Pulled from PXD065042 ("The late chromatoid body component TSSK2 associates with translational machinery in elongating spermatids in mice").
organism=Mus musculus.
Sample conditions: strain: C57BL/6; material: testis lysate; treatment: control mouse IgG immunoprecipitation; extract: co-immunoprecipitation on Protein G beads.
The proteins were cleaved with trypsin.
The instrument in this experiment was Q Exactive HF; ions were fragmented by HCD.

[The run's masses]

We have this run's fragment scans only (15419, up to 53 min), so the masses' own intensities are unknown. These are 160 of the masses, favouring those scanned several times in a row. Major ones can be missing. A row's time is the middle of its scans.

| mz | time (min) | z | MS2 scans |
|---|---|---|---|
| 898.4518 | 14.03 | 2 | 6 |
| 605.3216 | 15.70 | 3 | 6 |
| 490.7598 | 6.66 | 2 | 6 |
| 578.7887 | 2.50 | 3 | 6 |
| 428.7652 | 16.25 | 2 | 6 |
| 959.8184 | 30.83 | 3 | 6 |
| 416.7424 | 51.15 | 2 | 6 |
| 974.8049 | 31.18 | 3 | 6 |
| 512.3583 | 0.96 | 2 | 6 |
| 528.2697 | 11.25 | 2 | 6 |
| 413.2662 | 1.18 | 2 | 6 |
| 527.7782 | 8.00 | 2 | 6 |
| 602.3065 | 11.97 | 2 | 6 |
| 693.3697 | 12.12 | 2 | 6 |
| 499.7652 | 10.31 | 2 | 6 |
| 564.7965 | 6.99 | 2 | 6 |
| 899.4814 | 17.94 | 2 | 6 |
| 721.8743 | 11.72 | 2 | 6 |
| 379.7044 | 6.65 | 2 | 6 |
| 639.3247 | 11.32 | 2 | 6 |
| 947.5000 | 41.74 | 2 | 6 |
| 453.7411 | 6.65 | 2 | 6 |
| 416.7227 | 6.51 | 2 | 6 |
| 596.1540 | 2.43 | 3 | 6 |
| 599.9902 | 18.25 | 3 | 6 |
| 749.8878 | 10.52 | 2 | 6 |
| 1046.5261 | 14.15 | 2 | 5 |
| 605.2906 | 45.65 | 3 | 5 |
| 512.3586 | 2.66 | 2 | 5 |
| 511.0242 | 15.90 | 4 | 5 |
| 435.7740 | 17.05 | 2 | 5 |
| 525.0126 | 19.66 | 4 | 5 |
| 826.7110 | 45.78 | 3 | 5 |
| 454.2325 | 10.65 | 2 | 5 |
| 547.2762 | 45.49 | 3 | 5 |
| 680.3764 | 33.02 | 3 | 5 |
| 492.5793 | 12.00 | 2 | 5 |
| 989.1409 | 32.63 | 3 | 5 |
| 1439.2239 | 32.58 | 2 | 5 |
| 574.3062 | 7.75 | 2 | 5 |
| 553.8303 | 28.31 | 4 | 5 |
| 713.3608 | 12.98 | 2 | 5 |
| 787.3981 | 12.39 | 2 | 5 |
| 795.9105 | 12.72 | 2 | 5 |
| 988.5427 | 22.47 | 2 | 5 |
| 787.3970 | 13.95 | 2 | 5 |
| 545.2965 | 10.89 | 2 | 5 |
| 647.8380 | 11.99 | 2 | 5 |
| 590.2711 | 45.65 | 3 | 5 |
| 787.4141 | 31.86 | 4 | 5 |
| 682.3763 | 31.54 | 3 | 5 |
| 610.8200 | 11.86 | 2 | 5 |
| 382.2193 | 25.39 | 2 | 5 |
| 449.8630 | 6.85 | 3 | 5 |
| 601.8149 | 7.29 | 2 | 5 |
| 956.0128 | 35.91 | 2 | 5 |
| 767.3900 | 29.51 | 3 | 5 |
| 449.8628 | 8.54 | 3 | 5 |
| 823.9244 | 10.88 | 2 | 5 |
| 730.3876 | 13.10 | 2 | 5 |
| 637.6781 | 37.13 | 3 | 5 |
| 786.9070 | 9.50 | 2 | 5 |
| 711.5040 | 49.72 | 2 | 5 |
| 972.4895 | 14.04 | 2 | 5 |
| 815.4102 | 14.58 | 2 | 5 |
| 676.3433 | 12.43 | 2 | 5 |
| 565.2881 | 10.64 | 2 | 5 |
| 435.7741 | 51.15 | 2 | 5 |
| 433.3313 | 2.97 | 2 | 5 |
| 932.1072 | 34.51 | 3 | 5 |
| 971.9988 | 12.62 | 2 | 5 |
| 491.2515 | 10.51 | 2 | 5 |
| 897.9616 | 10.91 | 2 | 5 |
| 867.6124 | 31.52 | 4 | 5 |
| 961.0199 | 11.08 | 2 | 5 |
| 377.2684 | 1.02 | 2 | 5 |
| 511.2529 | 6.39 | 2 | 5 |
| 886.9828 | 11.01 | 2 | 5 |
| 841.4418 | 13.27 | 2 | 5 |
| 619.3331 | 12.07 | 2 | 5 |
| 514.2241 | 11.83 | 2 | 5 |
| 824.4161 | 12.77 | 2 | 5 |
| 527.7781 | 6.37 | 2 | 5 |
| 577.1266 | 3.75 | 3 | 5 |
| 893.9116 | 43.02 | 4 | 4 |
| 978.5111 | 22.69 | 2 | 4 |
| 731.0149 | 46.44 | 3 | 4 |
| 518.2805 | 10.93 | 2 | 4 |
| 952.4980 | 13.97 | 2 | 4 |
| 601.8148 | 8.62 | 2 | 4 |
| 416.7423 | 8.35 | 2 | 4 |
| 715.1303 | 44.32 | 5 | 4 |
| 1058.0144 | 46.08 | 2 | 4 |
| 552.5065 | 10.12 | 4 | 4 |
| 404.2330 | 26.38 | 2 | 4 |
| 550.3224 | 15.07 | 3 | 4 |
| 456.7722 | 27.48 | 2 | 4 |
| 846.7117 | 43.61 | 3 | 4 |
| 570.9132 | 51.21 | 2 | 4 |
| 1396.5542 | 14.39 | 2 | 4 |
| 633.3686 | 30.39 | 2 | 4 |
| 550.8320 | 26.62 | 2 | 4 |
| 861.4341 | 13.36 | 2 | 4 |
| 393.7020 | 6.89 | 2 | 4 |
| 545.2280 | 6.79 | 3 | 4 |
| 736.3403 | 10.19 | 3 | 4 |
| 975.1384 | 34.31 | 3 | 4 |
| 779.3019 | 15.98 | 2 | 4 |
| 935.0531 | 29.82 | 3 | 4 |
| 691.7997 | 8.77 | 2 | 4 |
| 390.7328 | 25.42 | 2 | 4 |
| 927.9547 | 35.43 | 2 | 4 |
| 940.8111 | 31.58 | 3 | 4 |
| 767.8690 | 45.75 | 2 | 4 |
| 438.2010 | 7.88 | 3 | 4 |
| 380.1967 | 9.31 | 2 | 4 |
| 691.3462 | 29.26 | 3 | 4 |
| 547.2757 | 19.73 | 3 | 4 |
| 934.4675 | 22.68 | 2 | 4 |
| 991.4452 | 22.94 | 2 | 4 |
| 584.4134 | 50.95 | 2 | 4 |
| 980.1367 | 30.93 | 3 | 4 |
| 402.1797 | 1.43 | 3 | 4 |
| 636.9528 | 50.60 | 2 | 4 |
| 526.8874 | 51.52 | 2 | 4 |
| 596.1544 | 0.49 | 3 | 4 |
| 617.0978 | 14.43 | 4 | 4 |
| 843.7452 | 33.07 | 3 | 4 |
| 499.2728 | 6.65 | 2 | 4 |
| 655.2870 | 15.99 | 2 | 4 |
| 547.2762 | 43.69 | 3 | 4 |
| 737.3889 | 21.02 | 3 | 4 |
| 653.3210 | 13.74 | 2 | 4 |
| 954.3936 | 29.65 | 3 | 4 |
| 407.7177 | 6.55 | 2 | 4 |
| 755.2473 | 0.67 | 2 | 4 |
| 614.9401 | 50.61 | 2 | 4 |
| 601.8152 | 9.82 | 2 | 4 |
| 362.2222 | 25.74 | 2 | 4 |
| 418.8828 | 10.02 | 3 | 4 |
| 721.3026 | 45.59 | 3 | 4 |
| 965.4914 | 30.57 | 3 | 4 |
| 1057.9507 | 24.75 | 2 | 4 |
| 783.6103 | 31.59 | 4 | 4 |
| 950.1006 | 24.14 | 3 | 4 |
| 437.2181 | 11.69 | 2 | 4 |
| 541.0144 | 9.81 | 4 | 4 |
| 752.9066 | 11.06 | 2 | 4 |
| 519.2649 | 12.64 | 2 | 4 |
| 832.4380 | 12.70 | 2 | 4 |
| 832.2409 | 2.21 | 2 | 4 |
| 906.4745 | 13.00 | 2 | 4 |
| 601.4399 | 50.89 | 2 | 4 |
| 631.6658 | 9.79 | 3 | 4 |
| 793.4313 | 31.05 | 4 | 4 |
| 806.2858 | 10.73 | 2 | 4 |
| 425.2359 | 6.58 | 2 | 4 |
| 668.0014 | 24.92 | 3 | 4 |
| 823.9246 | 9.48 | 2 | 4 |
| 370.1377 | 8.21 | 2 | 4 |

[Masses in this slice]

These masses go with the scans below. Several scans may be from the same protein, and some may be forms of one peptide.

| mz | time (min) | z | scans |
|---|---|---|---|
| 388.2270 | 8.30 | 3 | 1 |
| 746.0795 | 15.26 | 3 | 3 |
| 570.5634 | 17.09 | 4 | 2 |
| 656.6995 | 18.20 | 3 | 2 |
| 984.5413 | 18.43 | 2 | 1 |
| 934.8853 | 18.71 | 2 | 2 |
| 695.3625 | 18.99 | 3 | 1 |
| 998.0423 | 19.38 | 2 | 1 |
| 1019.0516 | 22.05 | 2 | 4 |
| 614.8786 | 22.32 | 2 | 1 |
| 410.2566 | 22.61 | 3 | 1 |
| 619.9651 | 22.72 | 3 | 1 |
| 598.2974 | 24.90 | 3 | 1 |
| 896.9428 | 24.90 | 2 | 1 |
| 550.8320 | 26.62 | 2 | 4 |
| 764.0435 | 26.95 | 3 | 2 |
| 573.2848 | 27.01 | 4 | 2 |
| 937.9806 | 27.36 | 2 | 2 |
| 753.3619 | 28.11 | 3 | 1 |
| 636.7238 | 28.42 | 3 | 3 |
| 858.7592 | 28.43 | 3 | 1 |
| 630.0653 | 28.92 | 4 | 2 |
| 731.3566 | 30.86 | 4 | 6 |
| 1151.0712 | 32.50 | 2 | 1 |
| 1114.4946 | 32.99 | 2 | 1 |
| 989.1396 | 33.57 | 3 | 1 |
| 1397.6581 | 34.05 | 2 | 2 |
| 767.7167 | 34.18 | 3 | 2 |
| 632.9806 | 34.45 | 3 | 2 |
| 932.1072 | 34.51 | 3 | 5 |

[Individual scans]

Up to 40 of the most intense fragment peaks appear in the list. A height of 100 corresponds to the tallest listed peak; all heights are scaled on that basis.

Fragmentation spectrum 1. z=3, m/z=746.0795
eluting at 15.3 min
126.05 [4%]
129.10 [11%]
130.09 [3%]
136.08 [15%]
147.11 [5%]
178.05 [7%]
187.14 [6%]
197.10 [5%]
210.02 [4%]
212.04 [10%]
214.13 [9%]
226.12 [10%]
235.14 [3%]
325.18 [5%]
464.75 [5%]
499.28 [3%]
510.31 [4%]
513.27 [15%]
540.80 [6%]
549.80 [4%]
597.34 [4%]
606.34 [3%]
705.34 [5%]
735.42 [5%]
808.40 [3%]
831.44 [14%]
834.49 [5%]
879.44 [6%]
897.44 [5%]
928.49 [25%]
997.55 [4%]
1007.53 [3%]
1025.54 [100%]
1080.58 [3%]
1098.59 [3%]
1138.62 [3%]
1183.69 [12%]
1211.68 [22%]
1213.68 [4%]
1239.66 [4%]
Assigned peaks: {"y(1)-18": 129.10, "y(1)-17": 130.09, "immonium Y": 136.08, "y(1)": 147.11, "b(2)-17": 197.10, "b(2)": 214.13, "internal PQ": 226.12, "internal PQV": 325.18, "y(8)^2+": 464.75, "b(9)^2+": 499.28, "b(5)": 510.31, "y(9)^2+": 513.27, "b(10)-18^2+": 540.80, "b(10)^2+": 549.80, "b(11)-18^2+": 597.34, "b(11)^2+": 606.34, "b(7)": 735.42, "y(7)": 831.44, "b(8)": 834.49, "y(8)": 928.49, "b(9)": 997.55, "y(9)-18": 1007.53, "y(9)": 1025.54, "b(10)-18": 1080.58, "b(10)": 1098.59, "y(10)": 1138.62, "a(11)": 1183.69, "b(11)": 1211.68, "y(11)": 1239.66}
Top hit: GRPKAPQVYTIPPPKEQMAK
Confidence in the match: confident, 99%
Also possible: none found

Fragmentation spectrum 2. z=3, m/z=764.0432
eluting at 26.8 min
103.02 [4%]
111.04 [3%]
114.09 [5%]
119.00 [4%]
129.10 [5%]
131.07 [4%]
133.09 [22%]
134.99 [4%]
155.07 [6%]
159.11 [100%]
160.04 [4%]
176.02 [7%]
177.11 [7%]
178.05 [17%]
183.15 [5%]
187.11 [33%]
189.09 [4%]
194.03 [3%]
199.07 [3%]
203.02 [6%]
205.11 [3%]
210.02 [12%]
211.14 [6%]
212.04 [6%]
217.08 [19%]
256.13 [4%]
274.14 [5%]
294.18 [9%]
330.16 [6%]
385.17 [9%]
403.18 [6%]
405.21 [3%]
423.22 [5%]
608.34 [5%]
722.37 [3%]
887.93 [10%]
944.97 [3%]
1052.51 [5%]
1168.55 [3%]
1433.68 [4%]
Assigned peaks: {"y(1)-18": 129.10, "a(2)": 159.11, "internal LP-28": 183.15, "b(2)": 187.11, "internal SE-28": 189.09, "internal SE-18": 199.07, "internal LP": 211.14, "internal SE": 217.08, "b(3)-18": 256.13, "b(3)": 274.14, "y(2)": 294.18, "internal SEL": 330.16, "b(4)-18": 385.17, "b(4)": 403.18, "y(3)-18": 405.21, "y(3)": 423.22, "y(5)": 608.34, "y(6)": 722.37, "y(14)^2+": 887.93, "y(17)^2+": 1052.51, "y(9)": 1168.55, "y(11)": 1433.68}
Top hit: SVSELPIMHQDW(+31.99)LNGKEFK
Confidence in the match: probable, 85%
Also possible: none found

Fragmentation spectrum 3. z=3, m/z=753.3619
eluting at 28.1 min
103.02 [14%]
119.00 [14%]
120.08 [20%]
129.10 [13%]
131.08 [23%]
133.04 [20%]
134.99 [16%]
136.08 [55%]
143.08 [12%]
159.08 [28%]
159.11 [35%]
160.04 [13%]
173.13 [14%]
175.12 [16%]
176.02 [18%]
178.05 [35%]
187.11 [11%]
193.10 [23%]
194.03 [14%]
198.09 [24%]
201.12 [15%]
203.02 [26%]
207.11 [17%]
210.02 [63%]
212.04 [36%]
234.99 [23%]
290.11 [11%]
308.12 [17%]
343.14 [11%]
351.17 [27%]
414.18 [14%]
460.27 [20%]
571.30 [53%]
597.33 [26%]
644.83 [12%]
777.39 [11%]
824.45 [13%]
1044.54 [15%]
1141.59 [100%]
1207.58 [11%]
Assigned peaks: {"immonium F": 120.08, "y(1)-18": 129.10, "immonium C(cam)": 133.04, "immonium Y": 136.08, "a(2)": 173.13, "b(2)": 201.12, "b(3)-18": 343.14, "y(9)": 1207.58}
Top hit: LSC(+57.02)TASGFNIKDTYMHWVK
Confidence in the match: possible, 60%
Also possible: none found

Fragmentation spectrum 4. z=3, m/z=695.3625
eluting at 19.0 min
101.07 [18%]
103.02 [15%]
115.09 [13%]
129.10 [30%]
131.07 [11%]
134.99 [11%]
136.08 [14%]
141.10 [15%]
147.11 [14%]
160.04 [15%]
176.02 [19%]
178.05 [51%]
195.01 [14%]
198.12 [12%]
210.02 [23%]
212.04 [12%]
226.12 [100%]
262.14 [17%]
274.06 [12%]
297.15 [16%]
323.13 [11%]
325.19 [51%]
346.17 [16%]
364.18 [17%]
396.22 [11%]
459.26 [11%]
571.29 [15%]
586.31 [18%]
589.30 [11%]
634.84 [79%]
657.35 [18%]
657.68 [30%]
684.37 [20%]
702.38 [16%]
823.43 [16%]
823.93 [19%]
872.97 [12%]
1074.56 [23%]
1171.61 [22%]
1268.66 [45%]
Assigned peaks: {"immonium Q": 101.07, "y(1)-18": 129.10, "immonium Y": 136.08, "y(1)": 147.11, "y(2)": 262.14, "b(3)-17": 323.13, "internal PQV": 325.19, "internal VYT-18": 346.17, "internal VYT": 364.18, "y(10)^2+": 586.31, "internal PQVYT": 589.30, "y(11)^2+": 634.84, "y(17)^3+": 657.35, "y(17)^3+ isotope": 657.68, "internal PQVYTI": 702.38, "y(14)^2+": 823.43, "y(14)^2+ isotope": 823.93, "y(15)^2+": 872.97, "y(9)": 1074.56, "y(10)": 1171.61, "y(11)": 1268.66}
Top hit: (+43.01)-APQVYTIPPPKEQMAKDK
Confidence in the match: unlikely, 25%
Also possible: none found

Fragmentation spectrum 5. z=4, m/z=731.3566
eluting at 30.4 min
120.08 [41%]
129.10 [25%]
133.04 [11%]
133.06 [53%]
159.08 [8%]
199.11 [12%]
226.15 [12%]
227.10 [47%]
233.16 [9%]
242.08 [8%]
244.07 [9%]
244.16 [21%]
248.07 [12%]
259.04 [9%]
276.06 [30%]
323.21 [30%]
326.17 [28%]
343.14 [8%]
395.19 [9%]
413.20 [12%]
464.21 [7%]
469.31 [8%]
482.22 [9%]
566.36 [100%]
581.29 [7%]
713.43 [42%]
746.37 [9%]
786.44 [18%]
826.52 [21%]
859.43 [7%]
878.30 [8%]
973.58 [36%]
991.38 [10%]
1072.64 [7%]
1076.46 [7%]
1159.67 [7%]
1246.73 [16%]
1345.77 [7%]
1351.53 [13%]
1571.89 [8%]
Assigned peaks: {"immonium F": 120.08, "y(1)-18": 129.10, "immonium C(cam)": 133.04, "internal PE-28": 199.11, "y(2)-18": 226.15, "internal PE": 227.10, "y(2)": 244.16, "a(2)": 248.07, "b(2)": 276.06, "internal PPK": 323.21, "internal VPE": 326.17, "internal PEVS": 413.20, "y(4)": 469.31, "y(5)": 566.36, "y(6)": 713.43, "y(14)^2+": 786.44, "y(7)": 826.52, "b(7)": 878.30, "y(8)": 973.58, "b(8)": 991.38, "y(9)": 1072.64, "y(11)": 1246.73, "b(11)": 1351.53, "y(14)": 1571.89}
Top hit: DC(+57.02)GC(+57.02)KPC(+57.02)IC(+57.02)TVPEVSSVFIFPPKPK
Confidence in the match: confident, 99%
Also possible: none found

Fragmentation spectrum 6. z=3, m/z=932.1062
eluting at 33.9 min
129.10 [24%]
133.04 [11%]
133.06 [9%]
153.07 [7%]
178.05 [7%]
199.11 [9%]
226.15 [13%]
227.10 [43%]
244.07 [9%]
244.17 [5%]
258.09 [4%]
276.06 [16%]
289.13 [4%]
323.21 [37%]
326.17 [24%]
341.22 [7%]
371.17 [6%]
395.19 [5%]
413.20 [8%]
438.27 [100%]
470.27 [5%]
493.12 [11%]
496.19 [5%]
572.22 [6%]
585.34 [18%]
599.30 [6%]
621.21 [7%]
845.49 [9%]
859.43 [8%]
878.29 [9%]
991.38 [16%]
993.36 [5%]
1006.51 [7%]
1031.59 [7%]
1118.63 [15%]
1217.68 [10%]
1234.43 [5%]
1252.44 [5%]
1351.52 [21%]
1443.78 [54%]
Against scan 5, the neutral mass is about 128.10 Da lighter. The peaks in common include that scan's b(2), b(7), b(8) and b(11). Moved by the same mass: that scan's y(4) to 341.22 (y(3) here), y(5) to 438.27 (y(4) here), y(6) to 585.34 (y(5) here), y(8) to 845.49 (y(7) here), y(11) to 1118.63 (y(10) here).
Assigned peaks: {"immonium C(cam)": 133.04, "internal PE-28": 199.11, "y(2)-18": 226.15, "internal PE": 227.10, "y(2)": 244.17, "internal PC(+57.02)": 258.09, "b(2)": 276.06, "internal C(+57.02)K": 289.13, "y(3)-18": 323.21, "internal VPE": 326.17, "y(3)": 341.22, "internal PC(+57.02)I": 371.17, "internal PEVS": 413.20, "y(4)": 438.27, "internal FPPK": 470.27, "b(4)": 493.12, "b(8)^2+": 496.19, "y(5)": 585.34, "internal PEVSSV": 599.30, "b(5)": 621.21, "y(7)": 845.49, "b(7)": 878.29, "b(8)": 991.38, "y(9)": 1031.59, "y(10)": 1118.63, "y(11)": 1217.68, "b(10)-18": 1234.43, "b(10)": 1252.44, "b(11)": 1351.52, "y(13)": 1443.78}
Top hit: DC(+57.02)GC(+57.02)KPC(+57.02)IC(+57.02)TVPEVSSVFIFPPKP
Confidence in the match: confident, 99%
Also possible: none found

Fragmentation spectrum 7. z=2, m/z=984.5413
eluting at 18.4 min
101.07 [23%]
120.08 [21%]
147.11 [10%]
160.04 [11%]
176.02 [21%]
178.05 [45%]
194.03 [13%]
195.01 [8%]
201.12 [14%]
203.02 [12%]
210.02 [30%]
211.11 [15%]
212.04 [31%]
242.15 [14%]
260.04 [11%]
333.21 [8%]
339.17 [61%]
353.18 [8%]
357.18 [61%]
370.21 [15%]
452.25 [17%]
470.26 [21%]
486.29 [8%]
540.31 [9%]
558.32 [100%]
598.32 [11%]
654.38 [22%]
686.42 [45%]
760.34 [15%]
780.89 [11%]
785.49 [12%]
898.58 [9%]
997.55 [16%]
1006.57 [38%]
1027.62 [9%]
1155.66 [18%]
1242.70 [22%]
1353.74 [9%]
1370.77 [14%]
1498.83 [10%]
Assigned peaks: {"immonium Q": 101.07, "y(1)": 147.11, "a(2)": 201.12, "b(2)-18": 211.11, "internal QL": 242.15, "y(3)": 333.21, "b(3)-18": 339.17, "b(3)": 357.18, "internal QLQ": 370.21, "b(4)-18": 452.25, "b(4)": 470.26, "y(6)-18": 540.31, "y(6)": 558.32, "b(5)": 598.32, "y(7)": 686.42, "y(8)": 785.49, "y(9)": 898.58, "y(10)": 1027.62, "y(12)": 1155.66, "y(13)": 1242.70, "y(14)-17": 1353.74, "y(14)": 1370.77, "y(15)": 1498.83}
Top hit: EVQLQQSGAELVKPGASVK
Confidence in the match: confident, 99%
Also possible: none found

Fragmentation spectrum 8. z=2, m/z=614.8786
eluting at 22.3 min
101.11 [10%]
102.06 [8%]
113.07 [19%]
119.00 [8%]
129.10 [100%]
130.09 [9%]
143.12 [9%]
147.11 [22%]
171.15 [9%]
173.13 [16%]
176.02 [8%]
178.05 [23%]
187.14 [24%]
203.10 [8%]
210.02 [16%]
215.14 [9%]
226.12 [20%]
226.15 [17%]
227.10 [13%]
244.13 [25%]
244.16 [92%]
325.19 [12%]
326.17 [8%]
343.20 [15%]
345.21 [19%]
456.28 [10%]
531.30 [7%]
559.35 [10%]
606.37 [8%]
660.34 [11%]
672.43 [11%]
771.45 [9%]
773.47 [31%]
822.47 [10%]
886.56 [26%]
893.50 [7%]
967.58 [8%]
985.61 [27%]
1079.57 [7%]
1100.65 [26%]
Assigned peaks: {"a(1)": 101.11, "y(1)-18": 129.10, "y(1)-17": 130.09, "y(1)": 147.11, "internal LT-28": 187.14, "internal LT": 215.14, "b(2)-18": 226.12, "y(2)-18": 226.15, "b(2)-17": 227.10, "b(2)": 244.13, "y(2)": 244.16, "b(3)-18": 325.19, "b(3)-17": 326.17, "b(3)": 343.20, "y(3)": 345.21, "b(4)": 456.28, "y(5)": 559.35, "y(6)": 672.43, "b(7)": 771.45, "y(7)": 773.47, "y(8)": 886.56, "b(9)-18": 967.58, "y(10)": 1100.65}
Top hit: KDVLTITLTPK
Confidence in the match: confident, 99%
Also possible: none found

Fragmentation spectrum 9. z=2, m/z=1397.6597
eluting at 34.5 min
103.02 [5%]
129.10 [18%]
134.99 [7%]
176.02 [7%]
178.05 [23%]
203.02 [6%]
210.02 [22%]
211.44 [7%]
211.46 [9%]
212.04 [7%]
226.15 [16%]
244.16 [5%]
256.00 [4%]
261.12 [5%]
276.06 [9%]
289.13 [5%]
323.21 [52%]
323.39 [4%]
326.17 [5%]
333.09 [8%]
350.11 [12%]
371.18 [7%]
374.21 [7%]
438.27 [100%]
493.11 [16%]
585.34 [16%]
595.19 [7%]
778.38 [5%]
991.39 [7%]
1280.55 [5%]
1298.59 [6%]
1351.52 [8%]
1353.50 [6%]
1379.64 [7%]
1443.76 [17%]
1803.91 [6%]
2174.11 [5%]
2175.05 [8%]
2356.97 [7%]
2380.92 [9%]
Same neutral mass as scan 6, in a different charge state. Shared peaks include scan 6's b(2), b(4), b(8), b(11), y(2), y(4) and y(5).
Assigned peaks: {"y(2)-18": 226.15, "y(2)": 244.16, "b(2)": 276.06, "internal C(+57.02)K": 289.13, "y(3)-18": 323.21, "internal VPE": 326.17, "b(3)": 333.09, "internal PC(+57.02)I": 371.18, "y(4)": 438.27, "b(4)": 493.11, "y(5)": 585.34, "b(8)": 991.39, "b(11)": 1351.52, "y(16)": 1803.91, "y(19)": 2174.11}
Top hit: DC(+57.02)GC(+57.02)KPC(+57.02)IC(+57.02)TVPEVSSVFIFPPKP
Confidence in the match: probable, 90%
Also possible: none found

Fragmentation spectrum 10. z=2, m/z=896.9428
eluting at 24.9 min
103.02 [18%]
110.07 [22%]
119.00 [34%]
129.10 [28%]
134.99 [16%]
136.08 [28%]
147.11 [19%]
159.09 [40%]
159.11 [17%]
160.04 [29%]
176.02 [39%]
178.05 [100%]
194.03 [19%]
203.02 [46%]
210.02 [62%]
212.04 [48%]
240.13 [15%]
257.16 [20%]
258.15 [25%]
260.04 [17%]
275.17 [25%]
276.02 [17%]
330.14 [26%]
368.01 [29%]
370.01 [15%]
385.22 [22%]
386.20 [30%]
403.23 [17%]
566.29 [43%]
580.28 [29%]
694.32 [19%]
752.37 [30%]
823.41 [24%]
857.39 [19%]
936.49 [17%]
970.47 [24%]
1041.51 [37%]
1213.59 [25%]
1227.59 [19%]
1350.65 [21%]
Assigned peaks: {"immonium H": 110.07, "y(1)-18": 129.10, "immonium Y": 136.08, "y(1)": 147.11, "immonium W": 159.09, "y(2)-18": 257.16, "y(2)-17": 258.15, "y(2)": 275.17, "b(4)": 330.14, "y(3)-18": 385.22, "y(3)-17": 386.20, "y(3)": 403.23, "y(4)": 566.29, "b(6)": 580.28, "b(7)": 694.32, "y(5)": 752.37, "y(6)": 823.41, "b(8)": 857.39, "y(7)": 936.49, "b(9)": 970.47, "b(10)": 1041.51, "y(9)": 1213.59, "b(11)": 1227.59, "y(10)": 1350.65}
Top hit: ASGNIHNYLAWYQQK
Confidence in the match: confident, 99%
Also possible: none found

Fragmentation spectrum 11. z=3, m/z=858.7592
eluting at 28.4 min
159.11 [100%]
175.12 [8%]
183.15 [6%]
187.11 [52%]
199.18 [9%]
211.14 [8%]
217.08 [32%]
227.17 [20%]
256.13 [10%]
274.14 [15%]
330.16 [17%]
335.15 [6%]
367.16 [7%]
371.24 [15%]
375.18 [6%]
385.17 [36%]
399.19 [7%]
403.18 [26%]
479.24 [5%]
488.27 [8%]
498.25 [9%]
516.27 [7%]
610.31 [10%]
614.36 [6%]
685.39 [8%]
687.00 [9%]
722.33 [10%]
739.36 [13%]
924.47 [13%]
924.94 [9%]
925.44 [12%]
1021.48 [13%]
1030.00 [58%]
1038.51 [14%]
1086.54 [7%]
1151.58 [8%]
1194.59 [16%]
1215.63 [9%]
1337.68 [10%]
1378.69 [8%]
Compared with scan 2, this peptide measures about 284.15 Da heavier. Shared peaks include scan 2's b(2), b(3) and b(4). Moved by the same mass, divided by the ion's charge: that scan's y(14)^2+ to 1030.00 (y(16)^2+ here), y(17)^2+ to 1194.59 (y(19)^2+ here).
Assigned peaks: {"a(2)": 159.11, "y(1)": 175.12, "internal LP-28": 183.15, "b(2)": 187.11, "internal LP": 211.14, "internal SE": 217.08, "b(3)-18": 256.13, "b(3)": 274.14, "internal SEL": 330.16, "y(2)": 335.15, "a(4)": 375.18, "b(4)-18": 385.17, "b(4)": 403.18, "internal PIMH": 479.24, "a(5)": 488.27, "b(5)-18": 498.25, "b(5)": 516.27, "y(4)": 610.31, "y(5)-17": 722.33, "y(5)": 739.36, "y(7)": 924.47, "y(14)^2+": 924.94, "y(14)^2+ isotope": 925.44, "y(8)-17": 1021.48, "y(16)^2+": 1030.00, "y(8)": 1038.51, "y(17)^2+": 1086.54, "y(19)^2+": 1194.59, "y(10)": 1337.68}
Top hit: SVSELPIMHQDWLNGKEFKC(+57.02)R
Confidence in the match: confident, 99%
Also possible: none found
Likely interfering peptide: LLIYDTSNLASGVPVR, charge 2, m/z 859.48; its peaks: b(2) 227.17, y(3) 371.24, y(6) 614.36, y(7) 685.39, y(12) 1215.63, y(13) 1378.69

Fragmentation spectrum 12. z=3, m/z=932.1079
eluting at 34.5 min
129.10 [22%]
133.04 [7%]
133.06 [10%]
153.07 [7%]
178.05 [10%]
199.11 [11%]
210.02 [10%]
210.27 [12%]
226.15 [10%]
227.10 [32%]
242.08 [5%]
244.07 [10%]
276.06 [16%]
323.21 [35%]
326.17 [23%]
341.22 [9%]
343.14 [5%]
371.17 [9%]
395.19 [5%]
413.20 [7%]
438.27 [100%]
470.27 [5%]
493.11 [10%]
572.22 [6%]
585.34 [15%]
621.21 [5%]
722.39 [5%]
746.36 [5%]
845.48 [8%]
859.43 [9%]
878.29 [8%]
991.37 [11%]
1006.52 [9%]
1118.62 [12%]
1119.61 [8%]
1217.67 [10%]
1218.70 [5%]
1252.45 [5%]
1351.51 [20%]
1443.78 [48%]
Same neutral mass as scan 9, at another charge and at about the same time. Recurring here: that scan's b(2), b(4), b(8), b(11), y(4) and y(5).
Assigned peaks: {"immonium C(cam)": 133.04, "internal PE-28": 199.11, "y(2)-18": 226.15, "internal PE": 227.10, "b(2)": 276.06, "y(3)-18": 323.21, "internal VPE": 326.17, "y(3)": 341.22, "internal PC(+57.02)I": 371.17, "y(4)": 438.27, "internal FPPK": 470.27, "b(4)": 493.11, "y(5)": 585.34, "b(5)": 621.21, "y(13)^2+": 722.39, "y(7)": 845.48, "b(7)": 878.29, "b(8)": 991.37, "y(10)": 1118.62, "y(11)": 1217.67, "b(10)": 1252.45, "b(11)": 1351.51, "y(13)": 1443.78}
Top hit: DC(+57.02)GC(+57.02)KPC(+57.02)IC(+57.02)TVPEVSSVFIFPPKP
Confidence in the match: confident, 99%
Also possible: none found

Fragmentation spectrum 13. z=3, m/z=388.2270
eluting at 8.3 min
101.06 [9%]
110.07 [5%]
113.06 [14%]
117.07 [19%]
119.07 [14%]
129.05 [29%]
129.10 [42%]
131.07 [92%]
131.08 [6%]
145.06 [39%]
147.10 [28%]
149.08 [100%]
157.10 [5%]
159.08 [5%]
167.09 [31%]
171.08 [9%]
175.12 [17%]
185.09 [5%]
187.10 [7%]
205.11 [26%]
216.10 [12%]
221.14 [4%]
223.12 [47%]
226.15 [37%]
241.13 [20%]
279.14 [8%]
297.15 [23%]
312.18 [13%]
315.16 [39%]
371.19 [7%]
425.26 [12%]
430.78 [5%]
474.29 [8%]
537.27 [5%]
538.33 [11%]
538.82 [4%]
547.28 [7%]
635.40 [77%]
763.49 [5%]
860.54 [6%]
Assigned peaks: {"immonium H": 110.07, "a(2)": 117.07, "b(2)": 145.06, "y(1)": 175.12, "b(3)": 216.10, "y(2)": 312.18, "y(3)": 425.26, "y(7)^2+": 430.78, "y(8)^2+": 474.29, "y(5)": 635.40, "y(6)": 763.49, "y(7)": 860.54}
Top hit: SGASPKPLIHR
Confidence in the match: confident, 99%
Also possible: none found

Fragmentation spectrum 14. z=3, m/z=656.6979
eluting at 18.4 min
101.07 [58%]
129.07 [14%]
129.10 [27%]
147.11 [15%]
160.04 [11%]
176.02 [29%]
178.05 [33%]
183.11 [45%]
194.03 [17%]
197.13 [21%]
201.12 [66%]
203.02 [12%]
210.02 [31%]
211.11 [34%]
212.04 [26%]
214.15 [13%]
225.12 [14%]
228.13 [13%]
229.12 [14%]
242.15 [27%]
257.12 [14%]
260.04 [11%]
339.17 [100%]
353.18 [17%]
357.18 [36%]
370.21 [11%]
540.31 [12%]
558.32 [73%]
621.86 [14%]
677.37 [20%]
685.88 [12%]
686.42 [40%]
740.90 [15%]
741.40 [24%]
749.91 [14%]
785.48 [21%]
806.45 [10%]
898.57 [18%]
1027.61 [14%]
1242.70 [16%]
The same neutral mass as scan 7, at another charge and at about the same time. Recurring here: that scan's b(3), y(1), y(6), y(7), y(8), y(9), y(10) and y(13).
Assigned peaks: {"immonium Q": 101.07, "internal GA": 129.07, "y(1)-18": 129.10, "y(1)": 147.11, "a(2)": 201.12, "b(2)-18": 211.11, "internal QL-28": 214.15, "internal VQ": 228.13, "b(2)": 229.12, "internal QL": 242.15, "internal QQ": 257.12, "b(3)-18": 339.17, "b(3)": 357.18, "internal QLQ": 370.21, "y(6)-18": 540.31, "y(6)": 558.32, "y(13)^2+": 621.86, "y(14)-17^2+": 677.37, "y(14)^2+": 685.88, "y(7)": 686.42, "y(15)-18^2+": 740.90, "y(15)-17^2+": 741.40, "y(15)^2+": 749.91, "y(8)": 785.48, "y(16)^2+": 806.45, "y(9)": 898.57, "y(10)": 1027.61, "y(13)": 1242.70}
Top hit: EVQLQQSGAELVKPGASVK
Confidence in the match: confident, 99%
Also possible: none found

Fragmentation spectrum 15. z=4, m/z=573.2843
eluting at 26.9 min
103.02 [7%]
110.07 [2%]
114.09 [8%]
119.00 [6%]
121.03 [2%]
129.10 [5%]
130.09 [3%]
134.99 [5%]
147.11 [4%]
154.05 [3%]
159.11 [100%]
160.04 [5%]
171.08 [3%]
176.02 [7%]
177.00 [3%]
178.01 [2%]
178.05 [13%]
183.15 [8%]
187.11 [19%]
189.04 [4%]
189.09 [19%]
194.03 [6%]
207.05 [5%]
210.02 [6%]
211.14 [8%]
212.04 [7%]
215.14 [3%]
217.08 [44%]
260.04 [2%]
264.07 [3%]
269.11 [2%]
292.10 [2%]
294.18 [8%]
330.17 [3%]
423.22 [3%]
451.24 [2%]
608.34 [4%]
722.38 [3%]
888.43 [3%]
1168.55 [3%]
Assigned peaks: {"immonium H": 110.07, "y(1)-18": 129.10, "y(1)-17": 130.09, "y(1)": 147.11, "a(2)": 159.11, "internal LP-28": 183.15, "b(2)": 187.11, "internal SE-28": 189.09, "internal LP": 211.14, "internal SE": 217.08, "internal MH": 269.11, "y(2)": 294.18, "internal SEL": 330.17, "y(3)": 423.22, "y(5)": 608.34, "y(6)": 722.38, "y(9)": 1168.55}
Top hit: SVSELPIMHQDW(+31.99)LNGKEFK
Confidence in the match: unlikely, 35%
Also possible: none found

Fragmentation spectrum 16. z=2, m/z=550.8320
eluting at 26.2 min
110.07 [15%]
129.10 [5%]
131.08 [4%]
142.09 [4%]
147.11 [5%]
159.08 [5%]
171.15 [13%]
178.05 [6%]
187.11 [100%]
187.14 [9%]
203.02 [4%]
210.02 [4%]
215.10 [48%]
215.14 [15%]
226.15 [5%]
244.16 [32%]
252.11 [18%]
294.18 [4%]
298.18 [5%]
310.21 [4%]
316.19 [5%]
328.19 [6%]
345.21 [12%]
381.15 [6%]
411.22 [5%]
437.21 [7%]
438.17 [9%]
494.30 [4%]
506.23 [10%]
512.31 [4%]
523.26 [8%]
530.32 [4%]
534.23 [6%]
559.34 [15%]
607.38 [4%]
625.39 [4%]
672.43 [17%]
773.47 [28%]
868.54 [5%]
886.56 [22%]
Compared with scan 8, the neutral mass is about 128.09 Da lighter. The peaks in common include that scan's y(1), y(2), y(3), y(5), y(6), y(7) and y(8). Shifted by that mass: scan 8's b(3) to 215.10 (b(2) here), b(4) to 328.19 (b(3) here).
Assigned peaks: {"y(1)-18": 129.10, "y(1)": 147.11, "a(2)": 187.11, "internal LT-28": 187.14, "b(2)": 215.10, "internal LT": 215.14, "y(2)-18": 226.15, "y(2)": 244.16, "internal TIT-18": 298.18, "internal TIT": 316.19, "b(3)": 328.19, "y(3)": 345.21, "b(4)-18": 411.22, "y(5)": 559.34, "y(6)": 672.43, "y(7)": 773.47, "y(8)-18": 868.54, "y(8)": 886.56}
Top hit: DVLTITLTPK
Confidence in the match: confident, 99%
Also possible: none found

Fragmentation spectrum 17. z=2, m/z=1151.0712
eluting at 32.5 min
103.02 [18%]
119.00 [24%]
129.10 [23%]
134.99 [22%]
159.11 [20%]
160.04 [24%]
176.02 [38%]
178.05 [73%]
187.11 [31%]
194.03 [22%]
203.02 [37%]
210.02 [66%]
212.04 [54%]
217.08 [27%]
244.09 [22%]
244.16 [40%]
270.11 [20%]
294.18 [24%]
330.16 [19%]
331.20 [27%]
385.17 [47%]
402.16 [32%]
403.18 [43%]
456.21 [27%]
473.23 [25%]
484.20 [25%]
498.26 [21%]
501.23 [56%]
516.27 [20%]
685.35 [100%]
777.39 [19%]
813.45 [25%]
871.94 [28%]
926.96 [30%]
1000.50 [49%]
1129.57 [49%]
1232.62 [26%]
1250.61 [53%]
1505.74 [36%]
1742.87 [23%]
Assigned peaks: none made
Top hit: no confident match

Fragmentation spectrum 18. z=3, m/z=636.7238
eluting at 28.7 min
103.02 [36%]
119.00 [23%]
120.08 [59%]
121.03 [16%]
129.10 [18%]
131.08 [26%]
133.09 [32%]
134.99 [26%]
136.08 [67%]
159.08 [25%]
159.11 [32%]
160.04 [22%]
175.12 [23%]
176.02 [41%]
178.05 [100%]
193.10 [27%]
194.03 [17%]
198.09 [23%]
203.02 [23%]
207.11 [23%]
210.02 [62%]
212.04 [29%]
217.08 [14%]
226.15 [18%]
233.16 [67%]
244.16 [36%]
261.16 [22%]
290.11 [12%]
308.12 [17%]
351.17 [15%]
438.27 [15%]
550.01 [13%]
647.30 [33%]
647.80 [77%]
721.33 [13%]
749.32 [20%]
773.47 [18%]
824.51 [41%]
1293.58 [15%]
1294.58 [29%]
Assigned peaks: {"immonium F": 120.08, "y(1)-18": 129.10, "y(2)-18": 226.15, "a(2)": 233.16, "y(2)": 244.16, "b(2)": 261.16, "y(15)^3+": 550.01, "y(7)": 773.47, "y(15)^2+": 824.51}
Top hit: IFPPKPKDVLTITLTPK
Confidence in the match: possible, 60%
Also possible: none found

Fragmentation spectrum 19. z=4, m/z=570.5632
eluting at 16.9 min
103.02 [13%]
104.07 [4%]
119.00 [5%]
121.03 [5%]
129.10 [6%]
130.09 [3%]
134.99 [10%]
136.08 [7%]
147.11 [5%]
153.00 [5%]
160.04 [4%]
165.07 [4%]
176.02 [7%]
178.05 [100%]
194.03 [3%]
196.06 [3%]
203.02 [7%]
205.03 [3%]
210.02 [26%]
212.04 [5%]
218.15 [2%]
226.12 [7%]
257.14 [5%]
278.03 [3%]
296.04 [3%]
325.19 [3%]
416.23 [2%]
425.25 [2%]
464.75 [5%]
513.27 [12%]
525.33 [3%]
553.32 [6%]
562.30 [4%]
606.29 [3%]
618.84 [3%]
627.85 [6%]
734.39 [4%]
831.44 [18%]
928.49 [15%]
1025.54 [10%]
Assigned peaks: {"y(1)-18": 129.10, "y(1)-17": 130.09, "immonium Y": 136.08, "y(1)": 147.11, "y(2)": 218.15, "b(2)": 257.14, "internal PQV": 325.19, "y(8)^2+": 464.75, "y(9)^2+": 513.27, "a(5)": 525.33, "b(5)": 553.32, "b(10)-18^2+": 562.30, "y(5)": 606.29, "b(11)-18^2+": 618.84, "b(11)^2+": 627.85, "y(6)": 734.39, "y(7)": 831.44, "y(8)": 928.49, "y(9)": 1025.54}
Top hit: (+43.01)-GRPKAPQVYTIPPPKEQMAK
Confidence in the match: unlikely, 35%
Also possible: none found

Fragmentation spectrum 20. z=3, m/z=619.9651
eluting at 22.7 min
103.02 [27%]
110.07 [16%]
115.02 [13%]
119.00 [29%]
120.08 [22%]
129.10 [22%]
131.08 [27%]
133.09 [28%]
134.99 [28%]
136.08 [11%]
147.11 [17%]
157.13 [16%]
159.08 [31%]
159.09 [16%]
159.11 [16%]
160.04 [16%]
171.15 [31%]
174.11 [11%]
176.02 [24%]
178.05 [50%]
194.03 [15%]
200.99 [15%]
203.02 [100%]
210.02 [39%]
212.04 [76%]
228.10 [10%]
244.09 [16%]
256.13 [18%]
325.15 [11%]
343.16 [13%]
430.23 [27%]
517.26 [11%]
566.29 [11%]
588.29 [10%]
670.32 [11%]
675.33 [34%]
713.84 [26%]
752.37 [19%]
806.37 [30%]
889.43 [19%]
Assigned peaks: {"immonium H": 110.07, "y(1)-18": 129.10, "a(2)": 131.08, "immonium Y": 136.08, "y(1)": 147.11, "b(2)": 159.08, "immonium W": 159.09, "b(3)-18": 228.10, "y(4)": 566.29, "y(10)^2+": 670.32, "y(11)^2+": 713.84, "y(5)": 752.37, "y(6)": 889.43}
Top hit: ASSSVSSSYLHWYQQK
Confidence in the match: probable, 90%
Also possible: none found

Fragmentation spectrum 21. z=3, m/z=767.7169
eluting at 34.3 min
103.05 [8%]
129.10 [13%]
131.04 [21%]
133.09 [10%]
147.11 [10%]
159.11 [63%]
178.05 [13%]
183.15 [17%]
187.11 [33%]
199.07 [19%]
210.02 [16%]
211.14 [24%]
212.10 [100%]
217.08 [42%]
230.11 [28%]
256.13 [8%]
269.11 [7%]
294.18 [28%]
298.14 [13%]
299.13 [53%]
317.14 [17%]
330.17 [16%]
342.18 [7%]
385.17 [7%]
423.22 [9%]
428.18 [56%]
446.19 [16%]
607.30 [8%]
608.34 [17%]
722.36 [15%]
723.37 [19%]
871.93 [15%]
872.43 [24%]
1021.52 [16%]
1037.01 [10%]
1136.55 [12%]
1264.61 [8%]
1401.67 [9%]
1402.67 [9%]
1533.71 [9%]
Against scan 2, the neutral mass is about 11.02 Da heavier. The peaks in common include that scan's y(2), y(3) and y(5).
Assigned peaks: {"a(1)": 103.05, "y(1)-18": 129.10, "b(1)": 131.04, "y(1)": 147.11, "internal VS-28": 159.11, "internal LP-28": 183.15, "internal VS": 187.11, "internal SE-18": 199.07, "internal LP": 211.14, "b(2)-18": 212.10, "internal SE": 217.08, "b(2)": 230.11, "internal MH": 269.11, "y(2)": 294.18, "b(3)-18": 299.13, "b(3)": 317.14, "internal SEL": 330.17, "internal PIM": 342.18, "y(3)": 423.22, "b(4)-18": 428.18, "b(4)": 446.19, "internal PIMHQ": 607.30, "y(5)": 608.34, "y(14)^2+": 871.93, "y(14)^2+ isotope": 872.43}
Top hit: (+43.01)-SVSELPIMHQDWLNGKEFK
Confidence in the match: probable, 90%
Also possible: none found

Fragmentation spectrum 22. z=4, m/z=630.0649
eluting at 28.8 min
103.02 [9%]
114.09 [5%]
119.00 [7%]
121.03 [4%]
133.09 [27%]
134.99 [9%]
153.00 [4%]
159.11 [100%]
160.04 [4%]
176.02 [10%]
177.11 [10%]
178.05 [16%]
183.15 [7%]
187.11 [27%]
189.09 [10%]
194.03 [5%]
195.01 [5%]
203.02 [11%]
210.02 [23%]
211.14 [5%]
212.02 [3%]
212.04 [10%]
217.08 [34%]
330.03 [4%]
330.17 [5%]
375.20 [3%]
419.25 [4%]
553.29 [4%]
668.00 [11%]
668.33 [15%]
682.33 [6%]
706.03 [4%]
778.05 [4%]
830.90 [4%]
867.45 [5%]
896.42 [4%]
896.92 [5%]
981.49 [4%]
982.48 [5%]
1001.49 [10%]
Relative to scan 11, the neutral mass is about 57.03 Da lighter. Recurring here: scan 11's b(2). Moved by the same mass, divided by the ion's charge: that scan's y(4) to 553.29, y(5) to 682.33, y(7) to 867.45, y(8) to 981.49, y(14)^2+ to 896.42.
Assigned peaks: {"a(2)": 159.11, "b(2)": 187.11, "internal SEL": 330.17, "y(4)": 553.29, "y(16)^3+": 668.00, "y(16)^3+ isotope": 668.33, "y(5)": 682.33, "y(13)^2+": 830.90, "y(7)": 867.45, "y(14)^2+": 896.42, "y(14)^2+ isotope": 896.92, "y(8)": 981.49, "y(16)^2+": 1001.49}
Top hit: SVSELPIMHQDWLNGKEFKCR
Confidence in the match: probable, 90%
Also possible: none found

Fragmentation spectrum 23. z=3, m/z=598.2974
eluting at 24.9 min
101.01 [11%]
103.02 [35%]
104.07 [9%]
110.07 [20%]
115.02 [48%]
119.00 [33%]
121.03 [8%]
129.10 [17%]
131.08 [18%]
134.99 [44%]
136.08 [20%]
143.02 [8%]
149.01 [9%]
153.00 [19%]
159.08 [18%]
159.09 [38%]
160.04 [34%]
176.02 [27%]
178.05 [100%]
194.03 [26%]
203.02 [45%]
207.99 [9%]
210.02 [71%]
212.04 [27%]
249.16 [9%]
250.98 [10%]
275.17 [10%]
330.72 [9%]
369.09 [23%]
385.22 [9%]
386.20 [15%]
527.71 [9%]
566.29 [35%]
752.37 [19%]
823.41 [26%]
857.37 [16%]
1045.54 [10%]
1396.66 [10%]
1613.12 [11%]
Same neutral mass as scan 10, in a different charge state and at about the same time. Recurring here: scan 10's b(8), y(2), y(4), y(5) and y(6).
Assigned peaks: {"immonium H": 110.07, "y(1)-18": 129.10, "a(2)": 131.08, "immonium Y": 136.08, "b(2)": 159.08, "immonium W": 159.09, "y(2)": 275.17, "y(3)-18": 385.22, "y(3)-17": 386.20, "y(4)": 566.29, "y(5)": 752.37, "y(6)": 823.41, "b(8)": 857.37}
Top hit: ASGNIHNYLAWYQQK
Confidence in the match: probable, 90%
Also possible: none found

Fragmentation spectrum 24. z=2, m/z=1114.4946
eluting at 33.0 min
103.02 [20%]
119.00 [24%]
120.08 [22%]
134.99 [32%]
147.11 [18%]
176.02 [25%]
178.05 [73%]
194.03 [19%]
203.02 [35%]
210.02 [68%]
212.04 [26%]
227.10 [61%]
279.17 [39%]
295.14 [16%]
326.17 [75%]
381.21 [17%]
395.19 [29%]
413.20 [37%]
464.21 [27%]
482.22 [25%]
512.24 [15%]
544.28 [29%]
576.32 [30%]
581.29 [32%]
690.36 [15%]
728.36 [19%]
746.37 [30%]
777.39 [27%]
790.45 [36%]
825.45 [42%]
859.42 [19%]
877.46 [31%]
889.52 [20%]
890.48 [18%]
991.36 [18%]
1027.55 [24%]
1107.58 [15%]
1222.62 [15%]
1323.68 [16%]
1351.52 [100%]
Assigned peaks: {"immonium F": 120.08, "y(2)": 279.17, "y(15)-18^2+": 859.42, "y(8)": 877.46, "b(11)": 1351.52}
Top hit: DC(+57.02)GC(+57.02)KPC(+57.02)IC(+57.02)TVPEVSSVFI
Confidence in the match: possible, 50%
Also possible: none found

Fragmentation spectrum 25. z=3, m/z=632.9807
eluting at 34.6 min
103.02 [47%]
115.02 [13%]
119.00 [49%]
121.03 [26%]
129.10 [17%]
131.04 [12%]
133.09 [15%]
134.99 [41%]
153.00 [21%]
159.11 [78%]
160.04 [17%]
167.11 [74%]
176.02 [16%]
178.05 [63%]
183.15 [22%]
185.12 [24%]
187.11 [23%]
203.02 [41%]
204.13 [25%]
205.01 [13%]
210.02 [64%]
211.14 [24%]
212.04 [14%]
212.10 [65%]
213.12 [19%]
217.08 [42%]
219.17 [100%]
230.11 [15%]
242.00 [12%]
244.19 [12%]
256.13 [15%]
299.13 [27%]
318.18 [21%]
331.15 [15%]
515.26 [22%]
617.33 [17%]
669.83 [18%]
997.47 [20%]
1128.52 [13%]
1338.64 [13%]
Against scan 21, the neutral mass is about 404.21 Da lighter. Shared peaks include that scan's b(1) and b(2). Moved by the same mass, divided by the ion's charge: scan 21's y(5) to 204.13 (y(2) here), y(14)^2+ to 669.83 (y(11)^2+ here).
Assigned peaks: {"y(1)-18": 129.10, "b(1)": 131.04, "y(2)-17": 187.11, "y(2)": 204.13, "b(2)-18": 212.10, "b(2)": 230.11, "b(3)-18": 299.13, "y(3)": 318.18, "y(5)": 617.33, "y(11)^2+": 669.83, "y(8)": 997.47, "y(9)": 1128.52, "y(11)": 1338.64}
Top hit: (+43.01)-SVSELPIMHQDWLNGK
Confidence in the match: probable, 85%
Also possible: none found

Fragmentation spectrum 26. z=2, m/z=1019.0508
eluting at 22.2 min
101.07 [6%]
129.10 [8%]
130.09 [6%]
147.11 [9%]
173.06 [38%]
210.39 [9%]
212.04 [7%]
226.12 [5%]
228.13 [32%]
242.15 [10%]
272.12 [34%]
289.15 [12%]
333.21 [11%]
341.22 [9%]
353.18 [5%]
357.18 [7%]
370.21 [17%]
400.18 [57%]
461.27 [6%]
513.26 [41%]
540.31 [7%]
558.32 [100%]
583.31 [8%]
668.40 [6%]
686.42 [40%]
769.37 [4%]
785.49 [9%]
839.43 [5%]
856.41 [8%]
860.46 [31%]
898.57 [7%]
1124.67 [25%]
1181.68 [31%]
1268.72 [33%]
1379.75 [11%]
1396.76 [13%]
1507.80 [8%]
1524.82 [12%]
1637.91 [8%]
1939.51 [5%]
Assigned peaks: {"immonium Q": 101.07, "y(1)-18": 129.10, "y(1)-17": 130.09, "y(1)": 147.11, "internal PGA": 226.12, "internal VQ": 228.13, "internal QL": 242.15, "y(3)": 333.21, "internal VQL": 341.22, "internal QLQ": 370.21, "y(5)": 461.27, "y(6)-18": 540.31, "y(6)": 558.32, "y(7)-18": 668.40, "y(7)": 686.42, "b(6)": 769.37, "y(8)": 785.49, "b(7)": 856.41, "y(9)": 898.57, "y(11)": 1124.67, "y(12)": 1181.68, "y(13)": 1268.72, "y(14)-18": 1379.75, "y(15)-18": 1507.80}
Top hit: (+42.01)-EVQLQESGPELVKPGASVK
Confidence in the match: confident, 99%
Also possible: none found

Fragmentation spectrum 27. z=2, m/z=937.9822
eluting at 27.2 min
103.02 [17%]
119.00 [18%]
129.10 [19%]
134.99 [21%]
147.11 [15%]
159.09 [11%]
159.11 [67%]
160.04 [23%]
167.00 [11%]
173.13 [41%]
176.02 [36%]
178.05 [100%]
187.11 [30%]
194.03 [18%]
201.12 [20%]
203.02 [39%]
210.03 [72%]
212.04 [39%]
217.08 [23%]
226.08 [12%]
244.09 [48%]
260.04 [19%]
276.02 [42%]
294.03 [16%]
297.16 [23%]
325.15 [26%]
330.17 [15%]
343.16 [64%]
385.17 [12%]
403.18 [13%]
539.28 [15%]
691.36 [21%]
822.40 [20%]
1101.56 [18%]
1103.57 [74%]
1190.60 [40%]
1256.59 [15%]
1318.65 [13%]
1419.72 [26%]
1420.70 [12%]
Assigned peaks: {"y(1)-18": 129.10, "y(1)": 147.11, "b(2)-18": 226.08, "b(2)": 244.09, "b(3)-18": 325.15, "b(3)": 343.16, "b(5)-18": 539.28, "y(8)": 822.40, "y(11)": 1103.57, "y(12)": 1190.60, "y(13)": 1318.65, "y(14)": 1419.72}
Top hit: ENVLTQSPAIM(+15.99)AASLGQ(+0.98)K
Confidence in the match: probable, 85%
Also possible: none found

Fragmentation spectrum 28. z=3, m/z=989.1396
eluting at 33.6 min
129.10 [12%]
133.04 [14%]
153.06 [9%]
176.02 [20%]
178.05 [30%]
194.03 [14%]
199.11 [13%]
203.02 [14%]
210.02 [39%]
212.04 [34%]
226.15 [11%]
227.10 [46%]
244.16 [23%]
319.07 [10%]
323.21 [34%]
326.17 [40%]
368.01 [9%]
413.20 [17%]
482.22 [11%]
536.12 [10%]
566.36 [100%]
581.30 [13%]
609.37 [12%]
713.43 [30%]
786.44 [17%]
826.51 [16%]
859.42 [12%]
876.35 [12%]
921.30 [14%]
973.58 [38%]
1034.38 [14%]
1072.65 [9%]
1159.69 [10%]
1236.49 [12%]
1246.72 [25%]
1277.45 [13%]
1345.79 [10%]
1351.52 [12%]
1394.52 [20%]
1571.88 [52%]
Relative to scan 5, this peptide measures about 43.00 Da heavier. Shared peaks include that scan's y(5), y(6), y(7), y(8), y(9), y(11), y(14) and y(14)^2+. Shifted by that mass: scan 5's b(2) to 319.07, b(7) to 921.30, b(8) to 1034.38, b(11) to 1394.52.
Assigned peaks: {"y(1)-18": 129.10, "immonium C(cam)": 133.04, "internal PE-28": 199.11, "y(2)-18": 226.15, "internal PE": 227.10, "y(2)": 244.16, "b(2)": 319.07, "internal PPK": 323.21, "internal VPE": 326.17, "internal PEVS": 413.20, "b(4)": 536.12, "y(5)": 566.36, "y(6)": 713.43, "y(14)^2+": 786.44, "y(7)": 826.51, "b(7)": 921.30, "y(8)": 973.58, "b(8)": 1034.38, "y(9)": 1072.65, "y(10)": 1159.69, "y(11)": 1246.72, "b(10)-18": 1277.45, "y(12)": 1345.79, "b(11)": 1394.52, "y(14)": 1571.88}
Top hit: (+43.01)-DC(+57.02)GC(+57.02)KPC(+57.02)IC(+57.02)TVPEVSSVFIFPPKPK
Confidence in the match: probable, 85%
Also possible: none found

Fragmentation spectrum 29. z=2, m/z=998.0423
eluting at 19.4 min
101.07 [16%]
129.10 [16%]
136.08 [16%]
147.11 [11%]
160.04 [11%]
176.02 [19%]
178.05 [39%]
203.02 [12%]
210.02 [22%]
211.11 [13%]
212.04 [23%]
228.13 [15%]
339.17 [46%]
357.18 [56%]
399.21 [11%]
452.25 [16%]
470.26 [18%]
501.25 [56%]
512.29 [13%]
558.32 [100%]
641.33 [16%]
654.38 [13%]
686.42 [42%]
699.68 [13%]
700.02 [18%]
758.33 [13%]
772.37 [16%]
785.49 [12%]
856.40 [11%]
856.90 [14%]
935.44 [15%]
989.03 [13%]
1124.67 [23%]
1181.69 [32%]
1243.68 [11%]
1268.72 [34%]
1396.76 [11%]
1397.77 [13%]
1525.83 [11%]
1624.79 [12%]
Relative to scan 26, this peptide measures about 42.02 Da lighter. Recurring here: that scan's y(1), y(6), y(7), y(8), y(11), y(12) and y(13).
Assigned peaks: {"immonium Q": 101.07, "y(1)-18": 129.10, "y(1)": 147.11, "b(2)-18": 211.11, "internal VQ": 228.13, "b(3)-18": 339.17, "b(3)": 357.18, "b(4)-18": 452.25, "b(4)": 470.26, "y(6)": 558.32, "y(7)": 686.42, "y(8)": 785.49, "parent-18^2+": 989.03, "y(11)": 1124.67, "y(12)": 1181.69, "y(13)": 1268.72, "y(14)": 1397.77, "y(15)": 1525.83}
Top hit: EVQLQESGPELVKPGASVK
Confidence in the match: confident, 99%
Also possible: none found

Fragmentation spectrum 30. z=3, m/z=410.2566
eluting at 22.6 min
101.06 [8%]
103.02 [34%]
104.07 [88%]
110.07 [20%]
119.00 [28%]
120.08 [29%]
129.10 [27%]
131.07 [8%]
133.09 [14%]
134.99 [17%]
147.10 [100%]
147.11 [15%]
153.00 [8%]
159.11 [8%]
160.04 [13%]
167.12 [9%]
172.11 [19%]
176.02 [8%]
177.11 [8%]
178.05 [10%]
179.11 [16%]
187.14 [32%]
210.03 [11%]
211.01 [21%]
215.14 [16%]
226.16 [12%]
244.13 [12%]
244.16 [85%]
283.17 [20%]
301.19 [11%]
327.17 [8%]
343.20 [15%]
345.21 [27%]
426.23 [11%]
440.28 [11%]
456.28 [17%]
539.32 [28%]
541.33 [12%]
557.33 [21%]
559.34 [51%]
The same neutral mass as scan 8, in a different charge state and at about the same time. Shared peaks include that scan's b(2), b(3), b(4), y(1), y(2), y(3) and y(5).
Assigned peaks: {"y(1)-18": 129.10, "y(1)": 147.11, "y(2)-18": 226.16, "b(2)": 244.13, "y(2)": 244.16, "b(3)": 343.20, "y(3)": 345.21, "y(4)-18": 440.28, "b(4)": 456.28, "b(5)-18": 539.32, "y(5)-18": 541.33, "b(5)": 557.33, "y(5)": 559.34}
Top hit: KDVLTITLTPK
Confidence in the match: confident, 99%
Also possible: none found

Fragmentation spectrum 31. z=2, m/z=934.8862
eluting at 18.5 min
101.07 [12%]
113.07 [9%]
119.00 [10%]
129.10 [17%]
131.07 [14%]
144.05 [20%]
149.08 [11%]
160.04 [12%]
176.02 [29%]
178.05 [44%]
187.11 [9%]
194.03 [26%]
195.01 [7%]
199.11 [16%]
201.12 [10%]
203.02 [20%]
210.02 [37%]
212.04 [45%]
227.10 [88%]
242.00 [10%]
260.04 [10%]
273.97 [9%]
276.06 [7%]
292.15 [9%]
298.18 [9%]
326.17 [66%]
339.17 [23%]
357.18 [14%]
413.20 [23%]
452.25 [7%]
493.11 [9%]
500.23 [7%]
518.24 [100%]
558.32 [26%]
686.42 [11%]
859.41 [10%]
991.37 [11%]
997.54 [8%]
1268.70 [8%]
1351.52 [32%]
Compared with scan 6, the neutral mass is about 925.54 Da lighter. Shared peaks include scan 6's b(2), b(4), b(8) and b(11). Moved by the same mass: scan 6's y(11) to 292.15 (y(3) here), y(13) to 518.24 (y(5) here).
Assigned peaks: {"b(2)": 276.06, "y(3)": 292.15, "internal TVP": 298.18, "internal VPE": 326.17, "internal PEVS": 413.20, "b(4)": 493.11, "y(5)-18": 500.23, "y(5)": 518.24, "b(8)": 991.37, "b(11)": 1351.52}
Top hit: DC(+57.02)GC(+57.02)KPC(+57.02)IC(+57.02)TVPEVSS
Confidence in the match: probable, 85%
Also possible: none found

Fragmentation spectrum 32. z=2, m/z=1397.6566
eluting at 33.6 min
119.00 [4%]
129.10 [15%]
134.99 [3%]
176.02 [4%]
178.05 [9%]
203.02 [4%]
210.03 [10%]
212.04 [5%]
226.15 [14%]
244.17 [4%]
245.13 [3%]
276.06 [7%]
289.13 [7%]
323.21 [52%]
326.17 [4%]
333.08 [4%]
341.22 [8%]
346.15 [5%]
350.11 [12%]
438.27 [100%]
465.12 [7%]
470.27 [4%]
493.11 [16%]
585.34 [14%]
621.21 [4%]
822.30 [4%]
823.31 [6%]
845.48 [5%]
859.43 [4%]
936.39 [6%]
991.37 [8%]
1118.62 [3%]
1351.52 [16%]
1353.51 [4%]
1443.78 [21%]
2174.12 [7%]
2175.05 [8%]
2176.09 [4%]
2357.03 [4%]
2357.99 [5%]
Same neutral mass as scan 6, at another charge and at about the same time. The peaks in common include that scan's b(11), y(2), y(3), y(4), y(5), y(7), y(10) and y(13).
Assigned peaks: {"y(2)-18": 226.15, "y(2)": 244.17, "internal FP": 245.13, "b(2)": 276.06, "internal C(+57.02)K": 289.13, "y(3)-18": 323.21, "internal VPE": 326.17, "b(3)": 333.08, "y(3)": 341.22, "internal GC(+57.02)K": 346.15, "y(4)": 438.27, "a(4)": 465.12, "internal FPPK": 470.27, "b(4)": 493.11, "y(5)": 585.34, "b(5)": 621.21, "y(7)": 845.48, "b(8)": 991.37, "y(10)": 1118.62, "b(11)": 1351.52, "y(13)": 1443.78, "b(20)": 2357.03}
Top hit: DC(+57.02)GC(+57.02)KPC(+57.02)IC(+57.02)TVPEVSSVFIFPPKP
Confidence in the match: confident, 99%
Also possible: none found

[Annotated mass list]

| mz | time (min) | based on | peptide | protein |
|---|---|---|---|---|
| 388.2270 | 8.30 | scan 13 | SGASPKPLIHR | Ig kappa chain V-IV region S107B (P01680) |
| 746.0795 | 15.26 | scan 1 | GRPKAPQVYTIPPPKEQMAK | Ighg1 |
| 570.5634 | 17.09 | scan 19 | (+43.01)-GRPKAPQVYTIPPPKEQMAK (only a guess) | Ighg1, if the peptide is right |
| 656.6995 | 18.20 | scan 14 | EVQLQQSGAELVKPGASVK | VDJ complex (A0NA69) |
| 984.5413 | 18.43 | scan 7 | EVQLQQSGAELVKPGASVK | VDJ complex (A0NA69) |
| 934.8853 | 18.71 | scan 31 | DC(+57.02)GC(+57.02)KPC(+57.02)IC(+57.02)TVPEVSS | Ighg1 |
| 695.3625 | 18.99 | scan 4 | (+43.01)-APQVYTIPPPKEQMAKDK (only a guess) | Ighg1, if the peptide is right |
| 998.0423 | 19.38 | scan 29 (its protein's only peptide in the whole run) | EVQLQESGPELVKPGASVK | Anti-V3 immunglobulin heavy chain (A0A978W7D6) (rests on one peptide) |
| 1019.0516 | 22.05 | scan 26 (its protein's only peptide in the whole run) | (+42.01)-EVQLQESGPELVKPGASVK | Anti-V3 immunglobulin heavy chain (A0A978W7D6) (rests on one peptide) |
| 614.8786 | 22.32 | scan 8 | KDVLTITLTPK | Ighg1 |
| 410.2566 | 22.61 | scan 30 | KDVLTITLTPK | Ighg1 |
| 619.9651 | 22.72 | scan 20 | ASSSVSSSYLHWYQQK | Ig kappa chain V-IV region S107B (P01680) |
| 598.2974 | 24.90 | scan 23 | ASGNIHNYLAWYQQK | Pterin-mimicking anti-idiotope kappa chain variable region (Q920E6) |
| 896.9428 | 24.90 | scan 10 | ASGNIHNYLAWYQQK | Pterin-mimicking anti-idiotope kappa chain variable region (Q920E6) |
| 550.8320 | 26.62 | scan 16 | DVLTITLTPK | Ighg1 |
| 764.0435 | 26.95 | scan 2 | SVSELPIMHQDW(+31.99)LNGKEFK | Ighg1 |
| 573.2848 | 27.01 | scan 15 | SVSELPIMHQDW(+31.99)LNGKEFK (only a guess) | Ighg1, if the peptide is right |
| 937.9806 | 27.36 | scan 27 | ENVLTQSPAIM(+15.99)AASLGQ(+0.98)K | Ig kappa chain V-IV region S107B (P01680) |
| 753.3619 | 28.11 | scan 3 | LSC(+57.02)TASGFNIKDTYMHWVK (uncertain) | VDJ complex (A0NA69), if the peptide is right |
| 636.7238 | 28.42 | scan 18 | IFPPKPKDVLTITLTPK (uncertain) | Ighg1, if the peptide is right |
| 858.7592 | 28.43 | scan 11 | SVSELPIMHQDWLNGKEFKC(+57.02)R | Ighg1 |
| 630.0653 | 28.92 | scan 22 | SVSELPIMHQDWLNGKEFKCR | Ighg1 |
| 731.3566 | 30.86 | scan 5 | DC(+57.02)GC(+57.02)KPC(+57.02)IC(+57.02)TVPEVSSVFIFPPKPK | Ighg1 |
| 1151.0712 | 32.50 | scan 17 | not assigned | - |
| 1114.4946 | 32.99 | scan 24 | DC(+57.02)GC(+57.02)KPC(+57.02)IC(+57.02)TVPEVSSVFI (only a guess) | Ighg1, if the peptide is right |
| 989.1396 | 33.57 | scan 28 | (+43.01)-DC(+57.02)GC(+57.02)KPC(+57.02)IC(+57.02)TVPEVSSVFIFPPKPK | Ighg1 |
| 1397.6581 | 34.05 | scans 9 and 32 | DC(+57.02)GC(+57.02)KPC(+57.02)IC(+57.02)TVPEVSSVFIFPPKP | Ighg1 |
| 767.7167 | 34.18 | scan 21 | (+43.01)-SVSELPIMHQDWLNGKEFK | Ighg1 |
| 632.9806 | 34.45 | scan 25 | (+43.01)-SVSELPIMHQDWLNGK | Ighg1 |
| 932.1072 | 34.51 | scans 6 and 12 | DC(+57.02)GC(+57.02)KPC(+57.02)IC(+57.02)TVPEVSSVFIFPPKP | Ighg1 |

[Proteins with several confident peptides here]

- Scans 1, 2, 5, 6, 8, 9, 11, 12, 16, 21, 22, 25, 28, 30, 31 and 32: 9 peptides of Ig gamma-1 chain C region, membrane-bound form (Ighg1, P01869). These scans cover residues 101-135, 179-199 and 218-237 of its 393 residues. Scans 4, 15, 18, 19 and 24 may belong here too.
- Scans 13, 20 and 27: 3 peptides of Ig kappa chain V-IV region S107B (P01680). These scans cover residues 23-40 and 47-73 of its 129 residues.